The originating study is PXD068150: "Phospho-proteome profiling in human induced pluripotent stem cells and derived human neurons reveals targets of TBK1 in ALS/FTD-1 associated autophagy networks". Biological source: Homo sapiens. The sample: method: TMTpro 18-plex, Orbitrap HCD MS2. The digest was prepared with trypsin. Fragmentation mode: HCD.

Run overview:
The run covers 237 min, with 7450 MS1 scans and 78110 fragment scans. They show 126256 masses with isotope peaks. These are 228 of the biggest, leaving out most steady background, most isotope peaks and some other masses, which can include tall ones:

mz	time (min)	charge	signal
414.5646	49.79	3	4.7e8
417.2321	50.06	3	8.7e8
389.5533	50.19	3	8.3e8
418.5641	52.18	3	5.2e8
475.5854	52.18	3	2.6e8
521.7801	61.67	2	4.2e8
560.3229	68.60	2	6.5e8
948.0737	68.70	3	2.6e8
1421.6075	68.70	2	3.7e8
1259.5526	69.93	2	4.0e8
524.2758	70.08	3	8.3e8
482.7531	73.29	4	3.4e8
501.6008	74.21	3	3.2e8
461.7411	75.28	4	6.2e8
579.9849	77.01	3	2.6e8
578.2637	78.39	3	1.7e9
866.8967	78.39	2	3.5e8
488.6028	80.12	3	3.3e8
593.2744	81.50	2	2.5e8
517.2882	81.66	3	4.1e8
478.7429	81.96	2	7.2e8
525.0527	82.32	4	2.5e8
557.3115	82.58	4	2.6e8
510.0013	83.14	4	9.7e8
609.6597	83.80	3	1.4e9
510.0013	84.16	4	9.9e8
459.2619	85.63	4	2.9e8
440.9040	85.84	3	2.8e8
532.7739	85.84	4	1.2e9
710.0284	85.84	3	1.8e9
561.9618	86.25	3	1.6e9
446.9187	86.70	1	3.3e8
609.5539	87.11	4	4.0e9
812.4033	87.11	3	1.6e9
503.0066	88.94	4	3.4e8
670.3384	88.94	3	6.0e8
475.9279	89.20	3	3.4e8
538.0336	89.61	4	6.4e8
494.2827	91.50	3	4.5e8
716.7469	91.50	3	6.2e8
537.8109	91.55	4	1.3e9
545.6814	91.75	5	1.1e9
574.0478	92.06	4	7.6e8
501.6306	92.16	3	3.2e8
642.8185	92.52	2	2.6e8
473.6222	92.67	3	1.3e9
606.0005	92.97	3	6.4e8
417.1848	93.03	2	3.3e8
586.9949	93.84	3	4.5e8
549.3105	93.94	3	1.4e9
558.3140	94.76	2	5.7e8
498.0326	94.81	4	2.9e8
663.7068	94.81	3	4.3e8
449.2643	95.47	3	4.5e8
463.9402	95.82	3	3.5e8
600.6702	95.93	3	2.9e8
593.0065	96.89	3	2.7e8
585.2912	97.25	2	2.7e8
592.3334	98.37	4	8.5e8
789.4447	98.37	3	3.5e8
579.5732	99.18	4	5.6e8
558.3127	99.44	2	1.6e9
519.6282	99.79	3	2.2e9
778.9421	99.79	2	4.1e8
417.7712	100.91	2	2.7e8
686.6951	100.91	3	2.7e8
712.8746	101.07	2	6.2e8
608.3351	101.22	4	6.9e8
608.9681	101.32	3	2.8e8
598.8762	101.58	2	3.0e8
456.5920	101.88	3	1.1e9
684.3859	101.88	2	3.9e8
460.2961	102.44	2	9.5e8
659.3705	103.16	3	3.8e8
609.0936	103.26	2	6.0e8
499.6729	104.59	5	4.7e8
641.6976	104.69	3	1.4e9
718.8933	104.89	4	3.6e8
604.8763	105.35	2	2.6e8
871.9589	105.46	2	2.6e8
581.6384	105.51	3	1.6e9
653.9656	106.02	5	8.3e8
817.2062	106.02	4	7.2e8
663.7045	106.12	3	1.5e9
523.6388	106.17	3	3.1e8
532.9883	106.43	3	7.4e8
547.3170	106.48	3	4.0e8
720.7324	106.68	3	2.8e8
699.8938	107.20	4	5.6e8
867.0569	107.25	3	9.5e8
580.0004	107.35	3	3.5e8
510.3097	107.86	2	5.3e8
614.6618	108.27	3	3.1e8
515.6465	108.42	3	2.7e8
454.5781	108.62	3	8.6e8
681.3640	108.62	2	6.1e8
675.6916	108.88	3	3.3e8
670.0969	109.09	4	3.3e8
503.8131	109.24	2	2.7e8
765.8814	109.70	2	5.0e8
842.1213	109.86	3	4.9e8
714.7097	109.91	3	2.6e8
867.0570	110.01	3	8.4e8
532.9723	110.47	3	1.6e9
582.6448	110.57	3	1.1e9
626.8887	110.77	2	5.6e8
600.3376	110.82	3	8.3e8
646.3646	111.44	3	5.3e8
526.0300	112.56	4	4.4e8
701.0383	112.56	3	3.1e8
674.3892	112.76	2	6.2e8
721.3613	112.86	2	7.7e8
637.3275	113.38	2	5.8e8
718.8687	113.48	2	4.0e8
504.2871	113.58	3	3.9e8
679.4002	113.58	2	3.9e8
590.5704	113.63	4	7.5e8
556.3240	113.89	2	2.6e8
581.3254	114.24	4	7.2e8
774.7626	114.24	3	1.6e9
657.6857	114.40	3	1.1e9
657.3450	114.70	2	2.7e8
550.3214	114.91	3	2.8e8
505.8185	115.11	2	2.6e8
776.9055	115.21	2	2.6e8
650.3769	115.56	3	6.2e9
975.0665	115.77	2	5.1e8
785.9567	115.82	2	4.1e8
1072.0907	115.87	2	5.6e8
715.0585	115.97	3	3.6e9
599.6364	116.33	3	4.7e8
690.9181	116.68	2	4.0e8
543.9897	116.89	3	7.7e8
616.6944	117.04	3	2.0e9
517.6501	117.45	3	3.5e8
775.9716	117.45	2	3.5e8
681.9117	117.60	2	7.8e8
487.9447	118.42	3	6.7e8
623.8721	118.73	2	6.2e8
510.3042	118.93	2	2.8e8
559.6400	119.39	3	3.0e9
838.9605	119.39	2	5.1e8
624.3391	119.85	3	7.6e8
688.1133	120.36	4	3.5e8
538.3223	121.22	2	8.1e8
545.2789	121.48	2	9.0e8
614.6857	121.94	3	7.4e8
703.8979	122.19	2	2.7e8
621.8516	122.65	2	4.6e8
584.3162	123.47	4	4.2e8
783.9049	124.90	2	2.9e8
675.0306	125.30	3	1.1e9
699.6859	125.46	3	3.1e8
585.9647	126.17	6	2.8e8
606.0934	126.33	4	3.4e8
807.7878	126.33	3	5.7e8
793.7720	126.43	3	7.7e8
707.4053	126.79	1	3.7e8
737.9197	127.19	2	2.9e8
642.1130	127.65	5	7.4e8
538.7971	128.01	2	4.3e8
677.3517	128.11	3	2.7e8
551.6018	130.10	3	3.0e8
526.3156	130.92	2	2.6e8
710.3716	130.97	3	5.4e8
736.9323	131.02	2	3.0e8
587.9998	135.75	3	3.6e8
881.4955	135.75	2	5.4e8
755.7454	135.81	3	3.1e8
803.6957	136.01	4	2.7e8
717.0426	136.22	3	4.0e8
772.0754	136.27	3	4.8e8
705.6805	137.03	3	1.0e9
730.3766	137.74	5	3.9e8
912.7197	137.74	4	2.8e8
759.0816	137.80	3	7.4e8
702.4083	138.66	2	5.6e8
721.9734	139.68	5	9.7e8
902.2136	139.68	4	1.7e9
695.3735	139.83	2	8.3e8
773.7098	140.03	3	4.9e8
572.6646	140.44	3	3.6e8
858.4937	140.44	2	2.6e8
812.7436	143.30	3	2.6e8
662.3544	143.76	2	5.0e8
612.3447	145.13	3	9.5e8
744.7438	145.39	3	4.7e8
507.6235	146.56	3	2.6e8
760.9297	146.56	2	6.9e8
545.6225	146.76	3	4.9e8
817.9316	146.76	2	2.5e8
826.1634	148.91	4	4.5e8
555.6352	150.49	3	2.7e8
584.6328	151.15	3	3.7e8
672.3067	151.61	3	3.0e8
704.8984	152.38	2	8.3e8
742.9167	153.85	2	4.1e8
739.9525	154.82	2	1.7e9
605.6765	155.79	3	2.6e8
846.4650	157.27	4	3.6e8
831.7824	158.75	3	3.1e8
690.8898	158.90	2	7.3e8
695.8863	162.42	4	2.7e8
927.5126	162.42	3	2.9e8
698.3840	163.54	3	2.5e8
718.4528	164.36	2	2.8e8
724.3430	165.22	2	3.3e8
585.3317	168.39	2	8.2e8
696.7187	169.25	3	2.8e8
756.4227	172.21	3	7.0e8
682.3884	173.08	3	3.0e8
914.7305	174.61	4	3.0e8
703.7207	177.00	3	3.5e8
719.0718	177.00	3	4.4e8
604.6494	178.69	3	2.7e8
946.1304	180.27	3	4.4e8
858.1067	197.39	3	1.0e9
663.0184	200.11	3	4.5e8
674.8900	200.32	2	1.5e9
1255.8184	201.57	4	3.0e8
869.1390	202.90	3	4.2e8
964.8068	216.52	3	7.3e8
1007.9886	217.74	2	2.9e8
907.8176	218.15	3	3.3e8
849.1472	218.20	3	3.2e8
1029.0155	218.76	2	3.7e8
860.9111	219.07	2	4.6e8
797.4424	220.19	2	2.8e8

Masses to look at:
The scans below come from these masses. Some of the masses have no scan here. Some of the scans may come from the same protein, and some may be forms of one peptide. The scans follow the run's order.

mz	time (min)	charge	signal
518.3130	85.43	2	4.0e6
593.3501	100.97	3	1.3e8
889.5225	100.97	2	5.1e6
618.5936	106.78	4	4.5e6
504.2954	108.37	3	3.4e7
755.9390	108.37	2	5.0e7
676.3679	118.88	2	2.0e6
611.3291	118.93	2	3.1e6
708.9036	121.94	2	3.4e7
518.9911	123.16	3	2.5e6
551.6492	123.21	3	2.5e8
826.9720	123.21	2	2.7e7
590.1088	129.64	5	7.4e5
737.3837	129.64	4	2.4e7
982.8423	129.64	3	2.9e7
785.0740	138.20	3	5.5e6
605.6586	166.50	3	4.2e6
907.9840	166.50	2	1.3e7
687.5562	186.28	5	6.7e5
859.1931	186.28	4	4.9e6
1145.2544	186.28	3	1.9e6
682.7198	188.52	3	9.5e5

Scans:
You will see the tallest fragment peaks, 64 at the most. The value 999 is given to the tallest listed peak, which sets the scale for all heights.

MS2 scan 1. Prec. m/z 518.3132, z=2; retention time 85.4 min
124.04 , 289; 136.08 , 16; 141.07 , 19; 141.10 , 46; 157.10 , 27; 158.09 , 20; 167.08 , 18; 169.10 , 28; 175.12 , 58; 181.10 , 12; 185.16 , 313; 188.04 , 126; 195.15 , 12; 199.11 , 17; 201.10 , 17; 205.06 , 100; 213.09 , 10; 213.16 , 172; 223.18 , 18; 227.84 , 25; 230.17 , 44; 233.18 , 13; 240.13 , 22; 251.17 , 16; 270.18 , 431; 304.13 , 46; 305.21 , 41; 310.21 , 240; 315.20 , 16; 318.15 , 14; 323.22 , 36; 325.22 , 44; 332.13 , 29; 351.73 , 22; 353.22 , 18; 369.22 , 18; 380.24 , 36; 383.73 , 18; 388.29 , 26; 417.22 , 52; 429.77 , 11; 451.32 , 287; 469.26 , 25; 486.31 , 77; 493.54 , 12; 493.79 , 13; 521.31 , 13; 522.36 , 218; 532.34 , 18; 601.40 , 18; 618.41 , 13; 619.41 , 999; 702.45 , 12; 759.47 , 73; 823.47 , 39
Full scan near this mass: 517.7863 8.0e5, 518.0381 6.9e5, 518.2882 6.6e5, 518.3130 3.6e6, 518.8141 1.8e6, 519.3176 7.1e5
Peptide: LVGM[Oxidation]PAK[TMTpro], 98%
Ions assigned:
- int PA-CO, 141.10
- int VG, 157.10
- int PA, 169.10
- a2, 185.16
- b2-H2O, 195.15
- int GM[Oxidation], 205.06
- b2, 213.16
- b3, 270.18
- int VGM[Oxidation], 304.13
- intact tag, 305.21
- y4-CH4SO++, 351.73
- b4-CH4SO, 353.22
- y4++, 383.73
- b4, 417.22
- y1, 451.32
- parent-CH4SO++, 486.31
- b6-CH4SO, 521.31
- y2, 522.36
- y3-H2O, 601.40
- y3, 619.41
- y4-CH4SO, 702.45
- y5-CH4SO, 759.47
- y5, 823.47

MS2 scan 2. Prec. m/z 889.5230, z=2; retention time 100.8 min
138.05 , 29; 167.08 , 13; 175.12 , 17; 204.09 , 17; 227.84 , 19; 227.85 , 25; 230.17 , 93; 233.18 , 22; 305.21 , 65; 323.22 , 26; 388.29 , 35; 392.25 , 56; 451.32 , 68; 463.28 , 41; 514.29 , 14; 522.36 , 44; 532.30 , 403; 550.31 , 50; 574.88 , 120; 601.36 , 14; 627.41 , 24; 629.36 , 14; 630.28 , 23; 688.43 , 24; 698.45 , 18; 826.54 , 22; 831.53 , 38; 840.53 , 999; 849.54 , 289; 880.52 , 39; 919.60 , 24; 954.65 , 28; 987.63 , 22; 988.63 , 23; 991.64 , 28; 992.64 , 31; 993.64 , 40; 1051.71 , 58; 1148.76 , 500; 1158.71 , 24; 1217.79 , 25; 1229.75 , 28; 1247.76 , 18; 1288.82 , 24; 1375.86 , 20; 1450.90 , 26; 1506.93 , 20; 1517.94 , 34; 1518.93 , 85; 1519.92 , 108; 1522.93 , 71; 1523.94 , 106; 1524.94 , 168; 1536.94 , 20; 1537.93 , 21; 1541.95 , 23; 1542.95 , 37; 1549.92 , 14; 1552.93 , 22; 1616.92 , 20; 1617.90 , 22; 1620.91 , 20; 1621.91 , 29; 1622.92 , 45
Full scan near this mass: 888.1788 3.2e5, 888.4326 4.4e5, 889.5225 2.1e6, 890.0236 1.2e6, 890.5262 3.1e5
Peptide: [TMTpro]-SAS[Phospho]PPK[TMTpro]AK[TMTpro], 99%
Ions assigned:
- intact tag, 305.21
- b1, 392.25
- y1, 451.32
- b2, 463.28
- y2, 522.36
- b3-H3PO4, 532.30
- y5++, 574.88
- int PPK[TMTpro], 627.41
- b4-H3PO4, 629.36
- b3, 630.28
- int PPK[TMTpro]A, 698.45
- parent-H3PO4++, 840.53
- parent-H2O++, 880.52
- y3, 954.65
- y4, 1051.71
- y5, 1148.76
- b6-H3PO4, 1158.71
- y6-H3PO4, 1217.79
- b7-H3PO4, 1229.75
- y7-H3PO4, 1288.82

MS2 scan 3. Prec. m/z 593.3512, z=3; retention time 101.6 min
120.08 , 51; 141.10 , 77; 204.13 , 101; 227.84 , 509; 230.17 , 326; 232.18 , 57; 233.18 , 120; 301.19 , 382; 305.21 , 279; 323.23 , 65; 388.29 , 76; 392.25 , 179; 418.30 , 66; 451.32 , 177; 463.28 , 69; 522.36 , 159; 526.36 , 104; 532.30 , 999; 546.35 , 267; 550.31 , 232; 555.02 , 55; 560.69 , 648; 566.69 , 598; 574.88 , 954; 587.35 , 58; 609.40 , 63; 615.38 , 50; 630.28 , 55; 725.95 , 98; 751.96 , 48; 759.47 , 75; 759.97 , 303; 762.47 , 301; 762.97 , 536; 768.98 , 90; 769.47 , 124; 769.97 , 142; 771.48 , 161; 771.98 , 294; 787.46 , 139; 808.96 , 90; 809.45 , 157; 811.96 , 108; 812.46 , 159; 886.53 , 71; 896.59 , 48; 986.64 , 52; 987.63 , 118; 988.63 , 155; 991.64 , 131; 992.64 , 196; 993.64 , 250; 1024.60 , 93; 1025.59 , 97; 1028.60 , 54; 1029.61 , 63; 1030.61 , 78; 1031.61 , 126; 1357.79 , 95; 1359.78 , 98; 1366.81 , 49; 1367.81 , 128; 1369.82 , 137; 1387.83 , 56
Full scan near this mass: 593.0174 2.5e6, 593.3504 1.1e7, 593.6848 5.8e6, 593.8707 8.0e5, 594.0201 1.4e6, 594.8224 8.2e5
Same neutral mass as scan 2, in a different charge state. Recurring here: scan 2's b1, b2, b3, y1, y2 and y5++.
Peptide: [TMTpro]-SAS[Phospho]PPK[TMTpro]AK[TMTpro], 99%
Ions assigned:
- intact tag, 305.21
- b1, 392.25
- y1, 451.32
- b2, 463.28
- y2, 522.36
- y4++, 526.36
- b3-H3PO4, 532.30
- parent-H3PO4+++, 560.69
- y5++, 574.88
- parent-H2O+++, 587.35
- y6-H3PO4++, 609.40
- b7-H3PO4++, 615.38
- b3, 630.28

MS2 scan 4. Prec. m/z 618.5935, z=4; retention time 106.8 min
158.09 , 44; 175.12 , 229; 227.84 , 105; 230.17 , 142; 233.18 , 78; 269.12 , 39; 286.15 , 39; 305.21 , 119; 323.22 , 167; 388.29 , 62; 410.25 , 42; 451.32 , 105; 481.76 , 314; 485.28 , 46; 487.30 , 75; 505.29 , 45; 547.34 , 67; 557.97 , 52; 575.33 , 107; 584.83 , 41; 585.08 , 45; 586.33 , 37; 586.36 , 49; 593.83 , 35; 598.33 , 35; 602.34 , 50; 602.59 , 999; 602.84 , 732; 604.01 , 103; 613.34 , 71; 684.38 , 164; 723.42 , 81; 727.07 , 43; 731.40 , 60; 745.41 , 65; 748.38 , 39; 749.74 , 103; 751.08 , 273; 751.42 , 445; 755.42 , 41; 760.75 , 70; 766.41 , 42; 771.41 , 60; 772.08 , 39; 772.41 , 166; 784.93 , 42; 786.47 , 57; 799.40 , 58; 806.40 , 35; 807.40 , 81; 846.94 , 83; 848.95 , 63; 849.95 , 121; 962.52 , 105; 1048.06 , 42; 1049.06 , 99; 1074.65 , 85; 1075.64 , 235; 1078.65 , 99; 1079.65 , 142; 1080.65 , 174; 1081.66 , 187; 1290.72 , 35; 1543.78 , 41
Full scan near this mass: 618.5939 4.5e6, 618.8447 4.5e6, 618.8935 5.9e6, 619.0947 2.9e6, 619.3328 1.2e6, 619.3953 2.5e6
Peptide: [TMTpro]-RETGVDLTK[TMTpro]DNM[Oxidation]ALQR, 90%
Ions assigned:
- y1-NH3, 158.09
- y1, 175.12
- y2-NH3, 286.15
- intact tag, 305.21
- b6++, 481.76
- y4, 487.30
- b10+++, 575.33
- parent-CH4SO++++, 602.59
- parent-CH4SO++++ iso1, 602.84
- b11+++, 613.34
- y6-CH4SO, 684.38
- y10-CH4SO++, 723.42
- b4-NH3, 731.40
- y6, 748.38
- y10++, 755.42
- y7-CH4SO, 799.40
- b6, 962.52

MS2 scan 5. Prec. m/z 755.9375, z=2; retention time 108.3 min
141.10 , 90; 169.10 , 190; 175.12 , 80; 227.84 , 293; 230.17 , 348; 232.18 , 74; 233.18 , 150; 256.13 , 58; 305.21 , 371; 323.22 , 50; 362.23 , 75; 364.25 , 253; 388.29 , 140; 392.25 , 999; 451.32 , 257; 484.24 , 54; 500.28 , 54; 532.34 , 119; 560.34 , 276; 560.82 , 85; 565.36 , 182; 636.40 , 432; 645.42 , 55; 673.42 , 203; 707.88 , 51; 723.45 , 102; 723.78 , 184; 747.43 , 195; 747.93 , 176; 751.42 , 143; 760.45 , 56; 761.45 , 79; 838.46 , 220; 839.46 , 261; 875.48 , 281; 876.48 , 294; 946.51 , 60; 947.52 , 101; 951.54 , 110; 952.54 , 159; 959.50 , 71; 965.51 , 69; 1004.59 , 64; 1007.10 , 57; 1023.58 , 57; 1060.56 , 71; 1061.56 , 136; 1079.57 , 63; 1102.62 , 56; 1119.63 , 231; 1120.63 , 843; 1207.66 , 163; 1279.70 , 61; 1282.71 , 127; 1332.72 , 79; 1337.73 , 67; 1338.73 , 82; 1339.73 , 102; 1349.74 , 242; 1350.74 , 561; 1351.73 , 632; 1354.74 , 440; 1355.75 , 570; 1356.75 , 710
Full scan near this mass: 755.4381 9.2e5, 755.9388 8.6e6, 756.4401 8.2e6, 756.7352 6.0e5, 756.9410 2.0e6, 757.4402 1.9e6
Peptide: [TMTpro]-SPALSDANK[TMTpro], 99%
Ions assigned:
- intact tag, 305.21
- a1, 364.25
- b1, 392.25
- y1, 451.32
- int PALSD, 484.24
- a3, 532.34
- b3, 560.34
- y2, 565.36
- y3, 636.40
- a4, 645.42
- b4, 673.42
- y4, 751.42
- b5, 760.45
- y5, 838.46
- b6, 875.48
- b6 iso1, 876.48
- b7, 946.51
- y6, 951.54
- b8, 1060.56
- y8, 1119.63

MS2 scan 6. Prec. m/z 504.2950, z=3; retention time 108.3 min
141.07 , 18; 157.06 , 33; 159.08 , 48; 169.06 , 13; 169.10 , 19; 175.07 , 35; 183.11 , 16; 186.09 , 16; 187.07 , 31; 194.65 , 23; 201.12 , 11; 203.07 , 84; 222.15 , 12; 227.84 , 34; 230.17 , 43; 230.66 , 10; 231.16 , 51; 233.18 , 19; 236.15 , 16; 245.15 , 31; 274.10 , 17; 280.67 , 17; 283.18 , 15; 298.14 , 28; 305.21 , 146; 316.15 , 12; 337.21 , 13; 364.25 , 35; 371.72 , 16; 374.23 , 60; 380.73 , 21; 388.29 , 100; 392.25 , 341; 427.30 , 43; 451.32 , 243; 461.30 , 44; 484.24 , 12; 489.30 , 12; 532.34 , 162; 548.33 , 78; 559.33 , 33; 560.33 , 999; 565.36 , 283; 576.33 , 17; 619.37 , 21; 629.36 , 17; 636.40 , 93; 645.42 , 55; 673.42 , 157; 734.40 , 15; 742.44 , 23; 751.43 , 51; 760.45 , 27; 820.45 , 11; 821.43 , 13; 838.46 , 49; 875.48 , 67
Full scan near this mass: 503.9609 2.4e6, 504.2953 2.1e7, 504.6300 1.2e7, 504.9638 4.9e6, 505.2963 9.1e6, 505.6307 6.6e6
Same neutral mass as scan 5, in a different charge state and at about the same time. Recurring here: scan 5's b4, b5, b6, y1, y2, y3, y4 and y5.
Peptide: [TMTpro]-SPALSDANK[TMTpro], 99%
Ions assigned:
- int DA-CO, 159.08
- int PA, 169.10
- int SD-CO, 175.07
- int LS-H2O, 183.11
- int AN, 186.09
- int DA, 187.07
- int LS, 201.12
- int SD, 203.07
- int SDA, 274.10
- y2++, 283.18
- int LSD-H2O, 298.14
- intact tag, 305.21
- int LSD, 316.15
- a1, 364.25
- b1, 392.25
- y1, 451.32
- a2, 461.30
- int PALSD, 484.24
- b2, 489.30
- a3, 532.34
- y2-NH3, 548.33
- b3, 560.33
- y2, 565.36
- y3-NH3, 619.37
- y3, 636.40
- a4, 645.42
- b4, 673.42
- y4-NH3, 734.40
- b5-H2O, 742.44
- y4, 751.43
- b5, 760.45
- y5-H2O, 820.45
- y5-NH3, 821.43
- y5, 838.46
- b6, 875.48

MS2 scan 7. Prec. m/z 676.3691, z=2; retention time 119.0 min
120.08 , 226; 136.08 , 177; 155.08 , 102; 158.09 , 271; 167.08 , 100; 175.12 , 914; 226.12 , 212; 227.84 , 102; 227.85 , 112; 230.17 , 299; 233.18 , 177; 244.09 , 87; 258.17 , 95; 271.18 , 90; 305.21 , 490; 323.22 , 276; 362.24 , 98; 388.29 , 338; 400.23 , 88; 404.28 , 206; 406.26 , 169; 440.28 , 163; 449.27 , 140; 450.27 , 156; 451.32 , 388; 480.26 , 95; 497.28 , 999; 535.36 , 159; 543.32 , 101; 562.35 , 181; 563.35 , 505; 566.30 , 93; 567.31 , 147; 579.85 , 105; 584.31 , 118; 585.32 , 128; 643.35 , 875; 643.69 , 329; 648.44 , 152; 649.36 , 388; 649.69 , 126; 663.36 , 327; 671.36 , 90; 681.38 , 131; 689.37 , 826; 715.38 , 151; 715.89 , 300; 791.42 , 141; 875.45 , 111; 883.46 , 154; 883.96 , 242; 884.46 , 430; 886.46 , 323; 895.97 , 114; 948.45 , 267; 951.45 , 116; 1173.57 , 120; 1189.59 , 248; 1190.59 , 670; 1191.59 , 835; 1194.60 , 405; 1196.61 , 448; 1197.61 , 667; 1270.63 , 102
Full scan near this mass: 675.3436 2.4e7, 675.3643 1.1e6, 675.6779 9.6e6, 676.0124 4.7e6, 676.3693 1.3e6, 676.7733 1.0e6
Peptide: [TMTpro]-VGSDQC[Carbamidomethyl]LLR, 99%
Ions assigned:
- y1-NH3, 158.09
- y1, 175.12
- y2-NH3, 271.18
- intact tag, 305.21
- b1, 404.28
- b4, 663.36
- y5, 689.37
- b5, 791.42
- y8, 948.45
- b6, 951.45

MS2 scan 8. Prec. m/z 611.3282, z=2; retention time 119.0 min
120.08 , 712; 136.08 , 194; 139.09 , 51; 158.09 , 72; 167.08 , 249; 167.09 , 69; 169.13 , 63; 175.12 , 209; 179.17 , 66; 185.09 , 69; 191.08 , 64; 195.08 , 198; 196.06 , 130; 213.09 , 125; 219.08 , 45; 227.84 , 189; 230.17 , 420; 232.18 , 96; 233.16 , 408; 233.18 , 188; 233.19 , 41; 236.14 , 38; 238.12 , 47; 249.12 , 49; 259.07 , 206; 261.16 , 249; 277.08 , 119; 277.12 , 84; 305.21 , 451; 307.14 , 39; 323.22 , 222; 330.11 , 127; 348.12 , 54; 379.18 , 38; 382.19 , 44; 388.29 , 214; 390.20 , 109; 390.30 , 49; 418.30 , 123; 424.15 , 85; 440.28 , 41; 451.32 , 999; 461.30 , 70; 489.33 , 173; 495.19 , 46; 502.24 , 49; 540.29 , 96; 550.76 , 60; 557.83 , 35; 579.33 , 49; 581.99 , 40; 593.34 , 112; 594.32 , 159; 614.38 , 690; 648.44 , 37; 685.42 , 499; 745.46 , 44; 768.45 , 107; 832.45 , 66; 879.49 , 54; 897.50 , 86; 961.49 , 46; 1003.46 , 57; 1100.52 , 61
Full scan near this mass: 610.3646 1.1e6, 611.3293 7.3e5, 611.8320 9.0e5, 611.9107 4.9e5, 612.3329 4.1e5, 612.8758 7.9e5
Peptide: LFEM[Oxidation]AYK[TMTpro], 99%
Ions assigned:
- immonium F, 120.08
- immonium Y, 136.08
- int M[Oxidation]A-CO, 191.08
- int M[Oxidation]A, 219.08
- a2, 233.16
- int FE-CO, 249.12
- int EM[Oxidation]-H2O, 259.07
- b2, 261.16
- int EM[Oxidation], 277.08
- int FE, 277.12
- intact tag, 305.21
- int EM[Oxidation]A-H2O, 330.11
- int EM[Oxidation]A, 348.12
- b3, 390.20
- int FEM[Oxidation], 424.15
- y1, 451.32
- int FEM[Oxidation]A, 495.19
- parent-CH4SO++, 579.33
- y2, 614.38
- y3, 685.42
- y4-CH4SO, 768.45
- y4, 832.45
- y5-CH4SO, 897.50
- y5, 961.49

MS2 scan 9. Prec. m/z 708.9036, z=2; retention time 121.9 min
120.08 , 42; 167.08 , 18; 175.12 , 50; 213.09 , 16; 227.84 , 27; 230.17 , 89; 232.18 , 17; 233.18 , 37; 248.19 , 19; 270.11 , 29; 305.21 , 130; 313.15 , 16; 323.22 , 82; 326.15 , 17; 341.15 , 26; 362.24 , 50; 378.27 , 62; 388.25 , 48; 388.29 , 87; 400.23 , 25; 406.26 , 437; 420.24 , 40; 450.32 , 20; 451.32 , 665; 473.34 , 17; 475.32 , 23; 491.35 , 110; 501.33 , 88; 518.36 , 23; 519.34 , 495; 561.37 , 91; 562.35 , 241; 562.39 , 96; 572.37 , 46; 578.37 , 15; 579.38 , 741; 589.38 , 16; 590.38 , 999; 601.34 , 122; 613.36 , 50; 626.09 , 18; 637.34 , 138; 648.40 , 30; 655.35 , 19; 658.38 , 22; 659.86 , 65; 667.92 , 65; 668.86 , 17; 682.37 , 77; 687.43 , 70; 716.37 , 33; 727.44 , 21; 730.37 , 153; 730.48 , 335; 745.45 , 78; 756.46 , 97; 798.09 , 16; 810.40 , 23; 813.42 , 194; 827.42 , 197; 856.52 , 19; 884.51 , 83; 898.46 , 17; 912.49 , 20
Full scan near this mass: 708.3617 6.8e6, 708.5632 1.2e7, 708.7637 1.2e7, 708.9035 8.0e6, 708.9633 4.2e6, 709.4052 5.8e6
Peptide: [TMTpro]-TIAPC[Trioxidation]QK[TMTpro], 90%
Ions assigned:
- intact tag, 305.21
- a1, 378.27
- b1, 406.26
- y1, 451.32
- a2, 491.35
- b2-H2O, 501.33
- b2, 519.34
- y2-H2O, 561.37
- y2-NH3, 562.35
- a3, 562.39
- b3-H2O, 572.37
- y2, 579.38
- b3, 590.38
- b4, 687.43
- y3, 730.37
- y4-NH3, 810.40
- y4, 827.42
- y5, 898.46

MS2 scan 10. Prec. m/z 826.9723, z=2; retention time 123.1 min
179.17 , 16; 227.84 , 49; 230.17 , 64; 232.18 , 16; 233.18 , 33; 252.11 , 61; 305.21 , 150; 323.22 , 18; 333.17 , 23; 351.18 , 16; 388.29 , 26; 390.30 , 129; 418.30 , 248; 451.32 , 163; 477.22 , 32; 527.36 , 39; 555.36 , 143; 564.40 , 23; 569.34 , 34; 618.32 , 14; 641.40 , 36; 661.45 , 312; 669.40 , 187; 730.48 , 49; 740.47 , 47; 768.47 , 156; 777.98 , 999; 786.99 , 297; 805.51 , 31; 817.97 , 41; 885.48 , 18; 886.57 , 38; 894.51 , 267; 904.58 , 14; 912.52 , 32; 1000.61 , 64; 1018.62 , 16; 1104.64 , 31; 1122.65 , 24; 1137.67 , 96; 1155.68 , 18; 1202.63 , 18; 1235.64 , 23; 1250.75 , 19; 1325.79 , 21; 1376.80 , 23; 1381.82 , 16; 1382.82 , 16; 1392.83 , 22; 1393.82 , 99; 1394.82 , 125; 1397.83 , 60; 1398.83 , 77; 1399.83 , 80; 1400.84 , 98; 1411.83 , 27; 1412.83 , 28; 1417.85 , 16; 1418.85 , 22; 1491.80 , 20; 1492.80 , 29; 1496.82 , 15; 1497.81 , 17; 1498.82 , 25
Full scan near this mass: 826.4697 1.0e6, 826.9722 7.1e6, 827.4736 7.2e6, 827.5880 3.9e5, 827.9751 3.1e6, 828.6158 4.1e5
Peptide: [TMTpro]-IHNVGS[Phospho]PLK[TMTpro], 99%
Ions assigned:
- int HN, 252.11
- intact tag, 305.21
- int HNV, 351.18
- a1, 390.30
- b1, 418.30
- y1, 451.32
- a2, 527.36
- b2, 555.36
- y2, 564.40
- y8-H3PO4++, 569.34
- y8++, 618.32
- a3, 641.40
- y3, 661.45
- b3, 669.40
- y4-H3PO4, 730.48
- a4, 740.47
- b4, 768.47
- parent-H3PO4++, 777.98
- parent-H2O++, 817.97
- y5, 885.48
- y6-H3PO4, 886.57
- b6-H3PO4, 894.51
- y7-H3PO4, 1000.61
- b8-H3PO4, 1104.64
- y8-H3PO4, 1137.67
- b8, 1202.63
- y8, 1235.64

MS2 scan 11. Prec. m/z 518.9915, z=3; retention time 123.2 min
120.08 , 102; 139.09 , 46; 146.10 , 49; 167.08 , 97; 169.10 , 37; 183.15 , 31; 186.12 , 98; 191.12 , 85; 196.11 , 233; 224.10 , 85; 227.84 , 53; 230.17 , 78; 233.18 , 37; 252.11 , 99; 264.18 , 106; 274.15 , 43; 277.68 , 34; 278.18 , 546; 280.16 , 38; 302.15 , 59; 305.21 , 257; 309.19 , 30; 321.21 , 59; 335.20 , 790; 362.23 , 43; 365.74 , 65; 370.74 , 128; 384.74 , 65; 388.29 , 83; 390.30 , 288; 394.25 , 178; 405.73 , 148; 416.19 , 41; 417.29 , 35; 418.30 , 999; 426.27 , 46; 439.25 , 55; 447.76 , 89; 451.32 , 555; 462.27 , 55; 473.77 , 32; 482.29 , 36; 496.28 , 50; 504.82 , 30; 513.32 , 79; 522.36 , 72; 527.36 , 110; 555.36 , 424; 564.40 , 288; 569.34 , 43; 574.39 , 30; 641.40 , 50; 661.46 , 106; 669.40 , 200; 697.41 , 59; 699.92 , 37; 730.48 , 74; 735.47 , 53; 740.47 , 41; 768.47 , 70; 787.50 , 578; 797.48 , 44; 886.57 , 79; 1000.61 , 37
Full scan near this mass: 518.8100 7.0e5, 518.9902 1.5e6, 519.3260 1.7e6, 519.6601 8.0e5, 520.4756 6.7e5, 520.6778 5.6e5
Against scan 10, the neutral mass is about 97.98 Da lighter. The peaks in common include scan 10's b1, b2, b3, b4, y1, y2 and y3. Shifted by that mass, divided by the ion's charge: scan 10's y5 to 787.50, y8++ to 569.34.
Peptide: [TMTpro]-IHNVGS[Dehydrated]PLK[TMTpro], 90%
Ions assigned:
- int S[Dehydrated]P-CO, 139.09
- int S[Dehydrated]P, 167.08
- int GS[Dehydrated]P, 224.10
- int HN, 252.11
- b2++, 278.18
- int S[Dehydrated]PL, 280.16
- intact tag, 305.21
- b3++, 335.20
- y4++, 365.74
- b4++, 384.74
- a1, 390.30
- y5++, 394.25
- b1, 418.30
- b6-NH3++, 439.25
- b6++, 447.76
- y1, 451.32
- b7++, 496.28
- parent-NH3+++, 513.32
- a2, 527.36
- b2, 555.36
- y2, 564.40
- y8++, 569.34
- a3, 641.40
- y3, 661.46
- b3, 669.40
- y4, 730.48
- a4, 740.47
- b4, 768.47
- y5, 787.50
- y6, 886.57
- y7, 1000.61

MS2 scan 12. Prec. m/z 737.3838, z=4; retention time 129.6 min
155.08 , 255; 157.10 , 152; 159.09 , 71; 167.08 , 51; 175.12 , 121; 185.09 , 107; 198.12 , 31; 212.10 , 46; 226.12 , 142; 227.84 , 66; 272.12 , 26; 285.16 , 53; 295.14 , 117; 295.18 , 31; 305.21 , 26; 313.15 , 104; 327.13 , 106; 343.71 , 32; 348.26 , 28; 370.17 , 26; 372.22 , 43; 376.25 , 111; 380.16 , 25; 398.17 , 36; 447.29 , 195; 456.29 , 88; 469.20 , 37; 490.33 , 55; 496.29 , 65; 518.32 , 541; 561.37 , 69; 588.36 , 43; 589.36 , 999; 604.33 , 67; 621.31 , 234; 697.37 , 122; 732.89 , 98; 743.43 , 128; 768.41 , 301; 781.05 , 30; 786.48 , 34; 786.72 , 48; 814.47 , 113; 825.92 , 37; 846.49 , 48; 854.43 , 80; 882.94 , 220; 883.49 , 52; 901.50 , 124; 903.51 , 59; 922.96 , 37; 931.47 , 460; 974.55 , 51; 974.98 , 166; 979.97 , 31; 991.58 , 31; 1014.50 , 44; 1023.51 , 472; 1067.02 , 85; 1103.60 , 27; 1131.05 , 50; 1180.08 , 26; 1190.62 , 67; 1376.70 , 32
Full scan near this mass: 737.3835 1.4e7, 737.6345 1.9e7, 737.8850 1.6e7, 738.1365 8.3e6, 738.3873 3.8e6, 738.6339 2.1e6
Peptide: [TMTpro]-AAAAPGASPSPGGDAAWSEAGPGPRPLAR, 99%
Ions assigned:
- int PG, 155.08
- int SP-CO, 157.10
- immonium W, 159.09
- int SP-H2O, 167.08
- y1, 175.12
- int SP, 185.09
- int PGG, 212.10
- int APG, 226.12
- int SPS, 272.12
- intact tag, 305.21
- int PGAS, 313.15
- int PGGD, 327.13
- a1, 348.26
- b1, 376.25
- int PGGDA, 398.17
- b2, 447.29
- y4, 456.29
- int PGGDAA, 469.20
- a3, 490.33
- y10++, 496.29
- b3, 518.32
- a4, 561.37
- b4, 589.36
- y12++, 604.33
- y19+++, 621.31
- y13++, 697.37
- y14++, 732.89
- b6, 743.43
- y15++, 768.41
- a7, 786.48
- y25+++, 786.72
- b7, 814.47
- y16++, 825.92
- y8-NH3, 846.49
- y17++, 854.43
- y18++, 882.94
- b8-H2O, 883.49
- b8, 901.50
- y9-NH3, 903.51
- y19-NH3++, 922.96
- y19++, 931.47
- y10-NH3, 974.55
- y20++, 974.98
- y10, 991.58
- y21-H2O++, 1014.50
- y21++, 1023.51
- y22++, 1067.02
- y11-NH3, 1103.60
- y24++, 1131.05
- y12-NH3, 1190.62
- y13-NH3, 1376.70

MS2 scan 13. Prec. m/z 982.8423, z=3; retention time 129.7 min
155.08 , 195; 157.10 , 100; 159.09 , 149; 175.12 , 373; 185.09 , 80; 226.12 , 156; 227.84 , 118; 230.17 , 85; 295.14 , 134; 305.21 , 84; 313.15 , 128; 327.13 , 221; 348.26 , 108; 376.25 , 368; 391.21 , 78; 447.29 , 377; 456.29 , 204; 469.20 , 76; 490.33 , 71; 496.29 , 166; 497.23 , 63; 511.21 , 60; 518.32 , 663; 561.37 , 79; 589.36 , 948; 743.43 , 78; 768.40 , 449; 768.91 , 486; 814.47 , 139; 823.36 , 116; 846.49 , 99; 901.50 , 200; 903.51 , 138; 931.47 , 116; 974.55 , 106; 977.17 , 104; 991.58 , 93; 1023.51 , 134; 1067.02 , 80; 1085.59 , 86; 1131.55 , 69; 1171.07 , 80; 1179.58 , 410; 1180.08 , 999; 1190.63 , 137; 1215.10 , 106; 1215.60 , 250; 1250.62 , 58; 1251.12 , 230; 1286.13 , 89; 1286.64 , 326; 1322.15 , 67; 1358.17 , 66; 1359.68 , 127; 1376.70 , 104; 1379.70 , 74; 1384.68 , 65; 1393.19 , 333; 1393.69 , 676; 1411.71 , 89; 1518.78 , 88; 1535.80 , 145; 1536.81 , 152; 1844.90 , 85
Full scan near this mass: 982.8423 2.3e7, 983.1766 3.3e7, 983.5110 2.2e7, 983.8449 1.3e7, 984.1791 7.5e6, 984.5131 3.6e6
The same neutral mass as scan 12, in a different charge state and at about the same time. Recurring here: that scan's y1, y4, y10, y10++, y15++, y19++, y21++ and y22++.
Peptide: [TMTpro]-AAAAPGASPSPGGDAAWSEAGPGPRPLAR, 90%
Ions assigned:
- int PG, 155.08
- int SP-CO, 157.10
- immonium W, 159.09
- y1, 175.12
- int SP, 185.09
- int APG, 226.12
- intact tag, 305.21
- int PGAS, 313.15
- int PGGD, 327.13
- a1, 348.26
- b1, 376.25
- b2, 447.29
- y4, 456.29
- int PGGDAA, 469.20
- a3, 490.33
- y10++, 496.29
- int PGASPS, 497.23
- int PSPGGD, 511.21
- b3, 518.32
- a4, 561.37
- b4, 589.36
- b6, 743.43
- y15++, 768.40
- y15++ iso1, 768.91
- b7, 814.47
- y8-NH3, 846.49
- b8, 901.50
- y9-NH3, 903.51
- y19++, 931.47
- y10-NH3, 974.55
- parent-NH3+++, 977.17
- y10, 991.58
- y21++, 1023.51
- y22++, 1067.02
- b10, 1085.59
- y25-NH3++, 1171.07
- y25++, 1179.58
- y25++ iso1, 1180.08
- y12-NH3, 1190.63
- y26++, 1215.10
- y26++ iso1, 1215.60
- y27++, 1250.62
- y28++, 1286.13
- y13-NH3, 1376.70
- b14-H2O, 1393.69
- b14, 1411.71
- y15-NH3, 1518.78
- y15, 1535.80
- y15 iso1, 1536.81
- y19-NH3, 1844.90

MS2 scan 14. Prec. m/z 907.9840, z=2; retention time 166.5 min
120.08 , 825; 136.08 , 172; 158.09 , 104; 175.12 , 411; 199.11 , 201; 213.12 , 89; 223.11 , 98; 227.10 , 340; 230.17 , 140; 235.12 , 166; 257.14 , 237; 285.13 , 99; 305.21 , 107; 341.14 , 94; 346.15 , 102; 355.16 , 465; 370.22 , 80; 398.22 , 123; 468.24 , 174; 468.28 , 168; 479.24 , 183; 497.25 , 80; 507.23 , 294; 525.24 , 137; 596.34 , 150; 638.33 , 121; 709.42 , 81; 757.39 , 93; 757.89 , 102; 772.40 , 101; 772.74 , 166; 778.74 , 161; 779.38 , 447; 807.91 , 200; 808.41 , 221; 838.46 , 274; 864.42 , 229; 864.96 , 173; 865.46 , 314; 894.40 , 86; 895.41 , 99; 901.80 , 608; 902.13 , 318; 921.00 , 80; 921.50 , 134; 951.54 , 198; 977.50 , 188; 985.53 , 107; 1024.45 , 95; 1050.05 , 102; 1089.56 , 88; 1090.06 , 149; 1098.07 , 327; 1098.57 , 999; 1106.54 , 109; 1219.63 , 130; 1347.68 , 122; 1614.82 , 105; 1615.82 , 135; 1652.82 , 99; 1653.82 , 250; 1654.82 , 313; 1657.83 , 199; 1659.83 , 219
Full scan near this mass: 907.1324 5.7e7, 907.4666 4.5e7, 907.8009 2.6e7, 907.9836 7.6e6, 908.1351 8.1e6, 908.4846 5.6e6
Peptide: [TMTpro]-YQLEIPENFTTR, 99%
Ions assigned:
- immonium F, 120.08
- immonium Y, 136.08
- y1-NH3, 158.09
- y1, 175.12
- intact tag, 305.21
- int PEN, 341.14
- b1, 468.28
- b2, 596.34
- y5, 638.33
- b3, 709.42
- b4, 838.46
- y7, 864.42
- b5, 951.54
- y8, 977.50
- y9, 1106.54
- y10, 1219.63
- y11, 1347.68

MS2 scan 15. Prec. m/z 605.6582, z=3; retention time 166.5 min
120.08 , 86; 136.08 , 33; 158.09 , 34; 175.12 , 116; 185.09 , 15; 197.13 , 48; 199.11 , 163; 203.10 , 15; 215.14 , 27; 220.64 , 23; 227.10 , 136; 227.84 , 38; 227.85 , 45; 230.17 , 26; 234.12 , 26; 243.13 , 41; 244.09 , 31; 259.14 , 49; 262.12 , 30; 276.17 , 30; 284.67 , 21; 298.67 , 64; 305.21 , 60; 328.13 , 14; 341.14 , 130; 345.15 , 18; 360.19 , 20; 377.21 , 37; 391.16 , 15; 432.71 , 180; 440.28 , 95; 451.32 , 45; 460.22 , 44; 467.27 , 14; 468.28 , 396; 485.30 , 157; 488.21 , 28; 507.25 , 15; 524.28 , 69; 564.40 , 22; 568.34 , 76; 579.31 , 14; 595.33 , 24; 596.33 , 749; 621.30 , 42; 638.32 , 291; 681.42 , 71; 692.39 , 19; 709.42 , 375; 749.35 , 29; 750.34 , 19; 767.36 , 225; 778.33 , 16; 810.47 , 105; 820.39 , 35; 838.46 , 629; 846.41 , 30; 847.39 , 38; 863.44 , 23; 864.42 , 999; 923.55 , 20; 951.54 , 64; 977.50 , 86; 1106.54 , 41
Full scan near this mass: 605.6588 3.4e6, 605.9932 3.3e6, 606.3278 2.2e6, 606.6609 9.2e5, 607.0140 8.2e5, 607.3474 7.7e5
Same neutral mass as scan 14, at another charge and at about the same time. Shared peaks include that scan's b3, b4, b5, y1, y5, y7, y8 and y9.
Peptide: [TMTpro]-YQLEIPENFTTR, 99%
Ions assigned:
- immonium F, 120.08
- immonium Y, 136.08
- y1-NH3, 158.09
- y1, 175.12
- int TT-H2O, 185.09
- int PE-CO, 199.11
- int TT, 203.10
- int LE-CO, 215.14
- int PE, 227.10
- int NF-CO, 234.12
- int LE, 243.13
- int EN, 244.09
- y2-NH3, 259.14
- int NF, 262.12
- y2, 276.17
- intact tag, 305.21
- int PEN, 341.14
- y3-NH3, 360.19
- y3, 377.21
- int ENF, 391.16
- y7++, 432.71
- a1, 440.28
- b1, 468.28
- int PENF, 488.21
- y4-NH3, 507.25
- y4, 524.28
- a2, 568.34
- b2-NH3, 579.31
- b2, 596.33
- y5-NH3, 621.30
- y5, 638.32
- a3, 681.42
- b3-NH3, 692.39
- b3, 709.42
- y6-H2O, 749.35
- y6-NH3, 750.34
- y6, 767.36
- a4, 810.47
- b4, 838.46
- y7-H2O, 846.41
- y7-NH3, 847.39
- y7, 864.42
- a5, 923.55
- b5, 951.54
- y8, 977.50
- y9, 1106.54

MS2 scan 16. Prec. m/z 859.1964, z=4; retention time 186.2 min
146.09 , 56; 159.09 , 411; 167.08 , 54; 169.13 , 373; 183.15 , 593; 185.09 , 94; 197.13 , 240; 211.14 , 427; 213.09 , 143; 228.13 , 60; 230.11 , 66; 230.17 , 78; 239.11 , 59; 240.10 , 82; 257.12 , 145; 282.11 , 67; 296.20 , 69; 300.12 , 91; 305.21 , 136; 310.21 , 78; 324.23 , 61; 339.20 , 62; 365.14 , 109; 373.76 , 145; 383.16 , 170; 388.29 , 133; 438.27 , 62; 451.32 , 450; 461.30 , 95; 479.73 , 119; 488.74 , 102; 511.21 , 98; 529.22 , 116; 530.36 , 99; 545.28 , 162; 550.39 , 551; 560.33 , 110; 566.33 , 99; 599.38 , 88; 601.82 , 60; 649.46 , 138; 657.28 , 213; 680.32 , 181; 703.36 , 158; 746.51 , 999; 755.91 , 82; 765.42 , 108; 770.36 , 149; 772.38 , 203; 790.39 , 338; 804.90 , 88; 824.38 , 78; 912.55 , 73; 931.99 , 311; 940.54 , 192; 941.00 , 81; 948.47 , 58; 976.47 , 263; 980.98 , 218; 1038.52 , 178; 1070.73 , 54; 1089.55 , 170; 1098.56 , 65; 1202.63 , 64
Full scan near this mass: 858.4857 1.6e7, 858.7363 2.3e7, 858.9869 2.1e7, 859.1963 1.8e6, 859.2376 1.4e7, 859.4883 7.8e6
Peptide: [TMTpro]-GPEDSWLLLSAPGPTPASPRPAS[Phospho]PC[Carbamidomethyl]GK[TMTpro], 55%; or [TMTpro]-GPEDSWLLLSAPGPTPAS[Phospho]PRPASPC[Carbamidomethyl]GK[TMTpro], 35%
Ions assigned (best match):
- immonium W, 159.09
- intact tag, 305.21
- y1, 451.32
- a3, 560.33
- b4, 703.36
- y12-H3PO4++, 755.91
- y4, 765.42
- b5-H2O, 772.38
- b5, 790.39
- y12++, 804.90
- y16-H3PO4++, 931.99
- a6, 948.47
- b6, 976.47
- y16++, 980.98
- b7, 1089.55
- b8, 1202.63

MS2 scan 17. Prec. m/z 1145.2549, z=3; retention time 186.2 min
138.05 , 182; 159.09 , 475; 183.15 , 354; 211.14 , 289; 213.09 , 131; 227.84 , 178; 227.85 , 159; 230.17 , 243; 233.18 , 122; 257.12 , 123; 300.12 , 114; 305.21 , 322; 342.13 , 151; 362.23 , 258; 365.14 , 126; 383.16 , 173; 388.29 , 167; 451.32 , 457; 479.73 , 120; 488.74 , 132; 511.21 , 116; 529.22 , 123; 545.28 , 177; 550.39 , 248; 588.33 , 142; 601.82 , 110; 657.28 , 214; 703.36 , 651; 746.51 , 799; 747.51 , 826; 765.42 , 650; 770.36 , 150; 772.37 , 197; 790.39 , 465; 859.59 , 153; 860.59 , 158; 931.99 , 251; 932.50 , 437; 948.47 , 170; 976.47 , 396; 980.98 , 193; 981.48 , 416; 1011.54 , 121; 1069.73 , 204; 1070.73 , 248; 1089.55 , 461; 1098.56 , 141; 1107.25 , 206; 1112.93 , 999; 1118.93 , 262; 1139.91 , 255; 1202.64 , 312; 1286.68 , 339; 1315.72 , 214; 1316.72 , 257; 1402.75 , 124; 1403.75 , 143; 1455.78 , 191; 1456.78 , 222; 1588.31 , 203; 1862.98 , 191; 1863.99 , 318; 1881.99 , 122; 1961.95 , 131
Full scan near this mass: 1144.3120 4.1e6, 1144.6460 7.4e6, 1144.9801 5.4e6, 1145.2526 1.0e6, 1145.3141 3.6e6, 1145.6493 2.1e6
Peptide: [TMTpro]-GPEDSWLLLSAPGPTPASPRPAS[Phospho]PC[Carbamidomethyl]GK[TMTpro], 80%; or [TMTpro]-GPEDSWLLLSAPGPTPAS[Phospho]PRPASPC[Carbamidomethyl]GK[TMTpro], 5%
Ions assigned (best match):
- immonium W, 159.09
- intact tag, 305.21
- int PED, 342.13
- b1, 362.23
- y1, 451.32
- b3, 588.33
- b4, 703.36
- y4, 765.42
- b5-H2O, 772.37
- b5, 790.39
- y16-H3PO4++, 931.99
- y16-H3PO4++ iso1, 932.50
- a6, 948.47
- b6, 976.47
- y16++, 980.98
- y16++ iso1, 981.48
- b7, 1089.55
- b8, 1202.64
- b9, 1315.72
- b9 iso1, 1316.72
- b10, 1402.75
- b10 iso1, 1403.75
- b11-H2O, 1455.78
- b11-H2O iso1, 1456.78
- y16-H3PO4, 1862.98
- y16-H3PO4 iso1, 1863.99

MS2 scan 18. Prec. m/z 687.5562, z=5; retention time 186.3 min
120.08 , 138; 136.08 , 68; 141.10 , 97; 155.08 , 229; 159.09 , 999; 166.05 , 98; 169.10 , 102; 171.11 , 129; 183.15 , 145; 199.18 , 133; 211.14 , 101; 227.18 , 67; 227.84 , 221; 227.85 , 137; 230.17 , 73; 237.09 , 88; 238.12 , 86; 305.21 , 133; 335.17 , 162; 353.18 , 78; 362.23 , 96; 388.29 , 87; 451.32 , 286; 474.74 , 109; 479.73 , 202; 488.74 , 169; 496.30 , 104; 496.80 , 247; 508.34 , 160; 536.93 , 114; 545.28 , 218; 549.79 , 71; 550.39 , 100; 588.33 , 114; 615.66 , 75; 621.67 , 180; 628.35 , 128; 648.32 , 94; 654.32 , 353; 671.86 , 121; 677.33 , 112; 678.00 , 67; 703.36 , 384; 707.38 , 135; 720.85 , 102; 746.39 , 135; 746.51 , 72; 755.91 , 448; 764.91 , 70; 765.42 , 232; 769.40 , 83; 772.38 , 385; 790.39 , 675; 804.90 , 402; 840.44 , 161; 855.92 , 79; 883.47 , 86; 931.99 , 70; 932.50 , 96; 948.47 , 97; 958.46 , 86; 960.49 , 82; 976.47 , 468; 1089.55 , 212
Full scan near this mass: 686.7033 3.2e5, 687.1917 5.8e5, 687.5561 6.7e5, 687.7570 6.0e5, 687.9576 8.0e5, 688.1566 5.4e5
Peptide: [TMTpro]-GPEDSWLLLSAPGPTPASPRPAS[Phospho]PC[Carbamidomethyl]GK[TMTpro], 98%
Ions assigned:
- int AP-CO, 141.10
- int PG, 155.08
- immonium W, 159.09
- int AP, 169.10
- int LL-CO, 199.18
- int LL, 227.18
- intact tag, 305.21
- int PGPT, 353.18
- b1, 362.23
- y1, 451.32
- y2, 508.34
- y12+++, 536.93
- b3, 588.33
- y9-H3PO4++, 628.35
- y16+++, 654.32
- y10-H3PO4++, 671.86
- y9++, 677.33
- y17+++, 678.00
- b4, 703.36
- y11-H3PO4++, 707.38
- y10++, 720.85
- y12-H3PO4++, 755.91
- y4, 765.42
- b5-H2O, 772.38
- b5, 790.39
- y12++, 804.90
- y15-H3PO4++, 883.47
- y16-H3PO4++, 931.99
- y16-H3PO4++ iso1, 932.50
- a6, 948.47
- b6-H2O, 958.46
- b6, 976.47
- b7, 1089.55

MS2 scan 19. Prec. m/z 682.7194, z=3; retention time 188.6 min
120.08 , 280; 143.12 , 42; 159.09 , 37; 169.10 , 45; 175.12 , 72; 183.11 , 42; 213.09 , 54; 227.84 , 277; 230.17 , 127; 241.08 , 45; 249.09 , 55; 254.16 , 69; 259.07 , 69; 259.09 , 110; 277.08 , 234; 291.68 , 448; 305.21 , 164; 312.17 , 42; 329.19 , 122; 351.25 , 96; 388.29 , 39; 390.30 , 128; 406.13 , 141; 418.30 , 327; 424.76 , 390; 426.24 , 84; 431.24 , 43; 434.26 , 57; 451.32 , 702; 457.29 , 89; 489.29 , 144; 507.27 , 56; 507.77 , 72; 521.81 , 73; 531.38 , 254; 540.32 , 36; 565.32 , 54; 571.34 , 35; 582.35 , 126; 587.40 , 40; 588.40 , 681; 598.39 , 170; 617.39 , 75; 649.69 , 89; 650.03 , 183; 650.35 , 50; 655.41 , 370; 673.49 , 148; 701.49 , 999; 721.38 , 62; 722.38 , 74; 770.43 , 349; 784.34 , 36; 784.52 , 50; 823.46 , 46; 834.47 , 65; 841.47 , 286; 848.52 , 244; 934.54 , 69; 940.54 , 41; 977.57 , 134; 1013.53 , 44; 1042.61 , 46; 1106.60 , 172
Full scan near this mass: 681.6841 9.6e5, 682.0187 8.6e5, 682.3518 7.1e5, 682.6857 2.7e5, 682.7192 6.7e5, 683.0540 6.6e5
Peptide: [TMTpro]-IIGIM[Oxidation]EEVADGFK[TMTpro], 99%
Ions assigned:
- immonium F, 120.08
- int EE-H2O, 241.08
- int M[Oxidation]E-CO, 249.09
- int M[Oxidation]E-H2O, 259.07
- int EE, 259.09
- int M[Oxidation]E, 277.08
- intact tag, 305.21
- a1, 390.30
- int M[Oxidation]EE, 406.13
- b1, 418.30
- y1, 451.32
- b2, 531.38
- b3, 588.40
- y2, 598.39
- y3, 655.41
- a4, 673.49
- b4, 701.49
- y4, 770.43
- b5-CH4SO, 784.52
- y5-H2O, 823.46
- y5, 841.47
- b5, 848.52
- y6, 940.54
- b6, 977.57
- b7-CH4SO, 1042.61
- b7, 1106.60

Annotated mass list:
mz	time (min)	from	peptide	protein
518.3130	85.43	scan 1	LVGM[Oxidation]PAK[TMTpro]	HSPA9
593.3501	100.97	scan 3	[TMTpro]-SAS[Phospho]PPK[TMTpro]AK[TMTpro]	MSH6
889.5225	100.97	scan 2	[TMTpro]-SAS[Phospho]PPK[TMTpro]AK[TMTpro]	MSH6
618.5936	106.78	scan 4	[TMTpro]-RETGVDLTK[TMTpro]DNM[Oxidation]ALQR	HSPA9
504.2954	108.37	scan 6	[TMTpro]-SPALSDANK[TMTpro]	MSH6
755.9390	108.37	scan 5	[TMTpro]-SPALSDANK[TMTpro]	MSH6
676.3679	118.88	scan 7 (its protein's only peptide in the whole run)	[TMTpro]-VGSDQC[Carbamidomethyl]LLR	CXADR (rests on one peptide)
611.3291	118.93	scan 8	LFEM[Oxidation]AYK[TMTpro]	HSPA9
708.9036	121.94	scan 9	[TMTpro]-TIAPC[Trioxidation]QK[TMTpro]	HSPA9
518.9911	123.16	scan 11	[TMTpro]-IHNVGS[Dehydrated]PLK[TMTpro]	MSH6
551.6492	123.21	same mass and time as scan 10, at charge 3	[TMTpro]-IHNVGS[Phospho]PLK[TMTpro]	MSH6
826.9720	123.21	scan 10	[TMTpro]-IHNVGS[Phospho]PLK[TMTpro]	MSH6
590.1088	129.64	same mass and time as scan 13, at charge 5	[TMTpro]-AAAAPGASPSPGGDAAWSEAGPGPRPLAR	MSH6
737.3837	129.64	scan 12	[TMTpro]-AAAAPGASPSPGGDAAWSEAGPGPRPLAR	MSH6
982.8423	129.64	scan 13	[TMTpro]-AAAAPGASPSPGGDAAWSEAGPGPRPLAR	MSH6
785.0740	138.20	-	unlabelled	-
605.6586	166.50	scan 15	[TMTpro]-YQLEIPENFTTR	MSH6
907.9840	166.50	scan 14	[TMTpro]-YQLEIPENFTTR	MSH6
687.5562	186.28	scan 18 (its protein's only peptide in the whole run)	[TMTpro]-GPEDSWLLLSAPGPTPASPRPAS[Phospho]PC[Carbamidomethyl]GK[TMTpro]	NFATC4 (rests on one peptide)
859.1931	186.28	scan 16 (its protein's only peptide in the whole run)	[TMTpro]-GPEDSWLLLSAPGPTPASPRPAS[Phospho]PC[Carbamidomethyl]GK[TMTpro] (site uncertain)	NFATC4 (rests on one peptide)
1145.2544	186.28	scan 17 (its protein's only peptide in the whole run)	[TMTpro]-GPEDSWLLLSAPGPTPASPRPAS[Phospho]PC[Carbamidomethyl]GK[TMTpro] (site uncertain)	NFATC4 (rests on one peptide)
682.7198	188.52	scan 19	[TMTpro]-IIGIM[Oxidation]EEVADGFK[TMTpro]	MSH6

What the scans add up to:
- Scans 1, 4, 8 and 9: 4 peptides of Stress-70 protein, mitochondrial (HSPA9, P38646). These scans cover residues 100-106, 292-307, 362-368 and 647-653 of its 679 residues.
- Scans 2, 3, 5, 6, 10, 11, 12, 13, 14, 15 and 19: 6 peptides of DNA mismatch repair protein Msh6 (MSH6, P52701). These scans cover residues 14-22, 34-70, 825-833, 871-883 and 977-988 of its 1360 residues.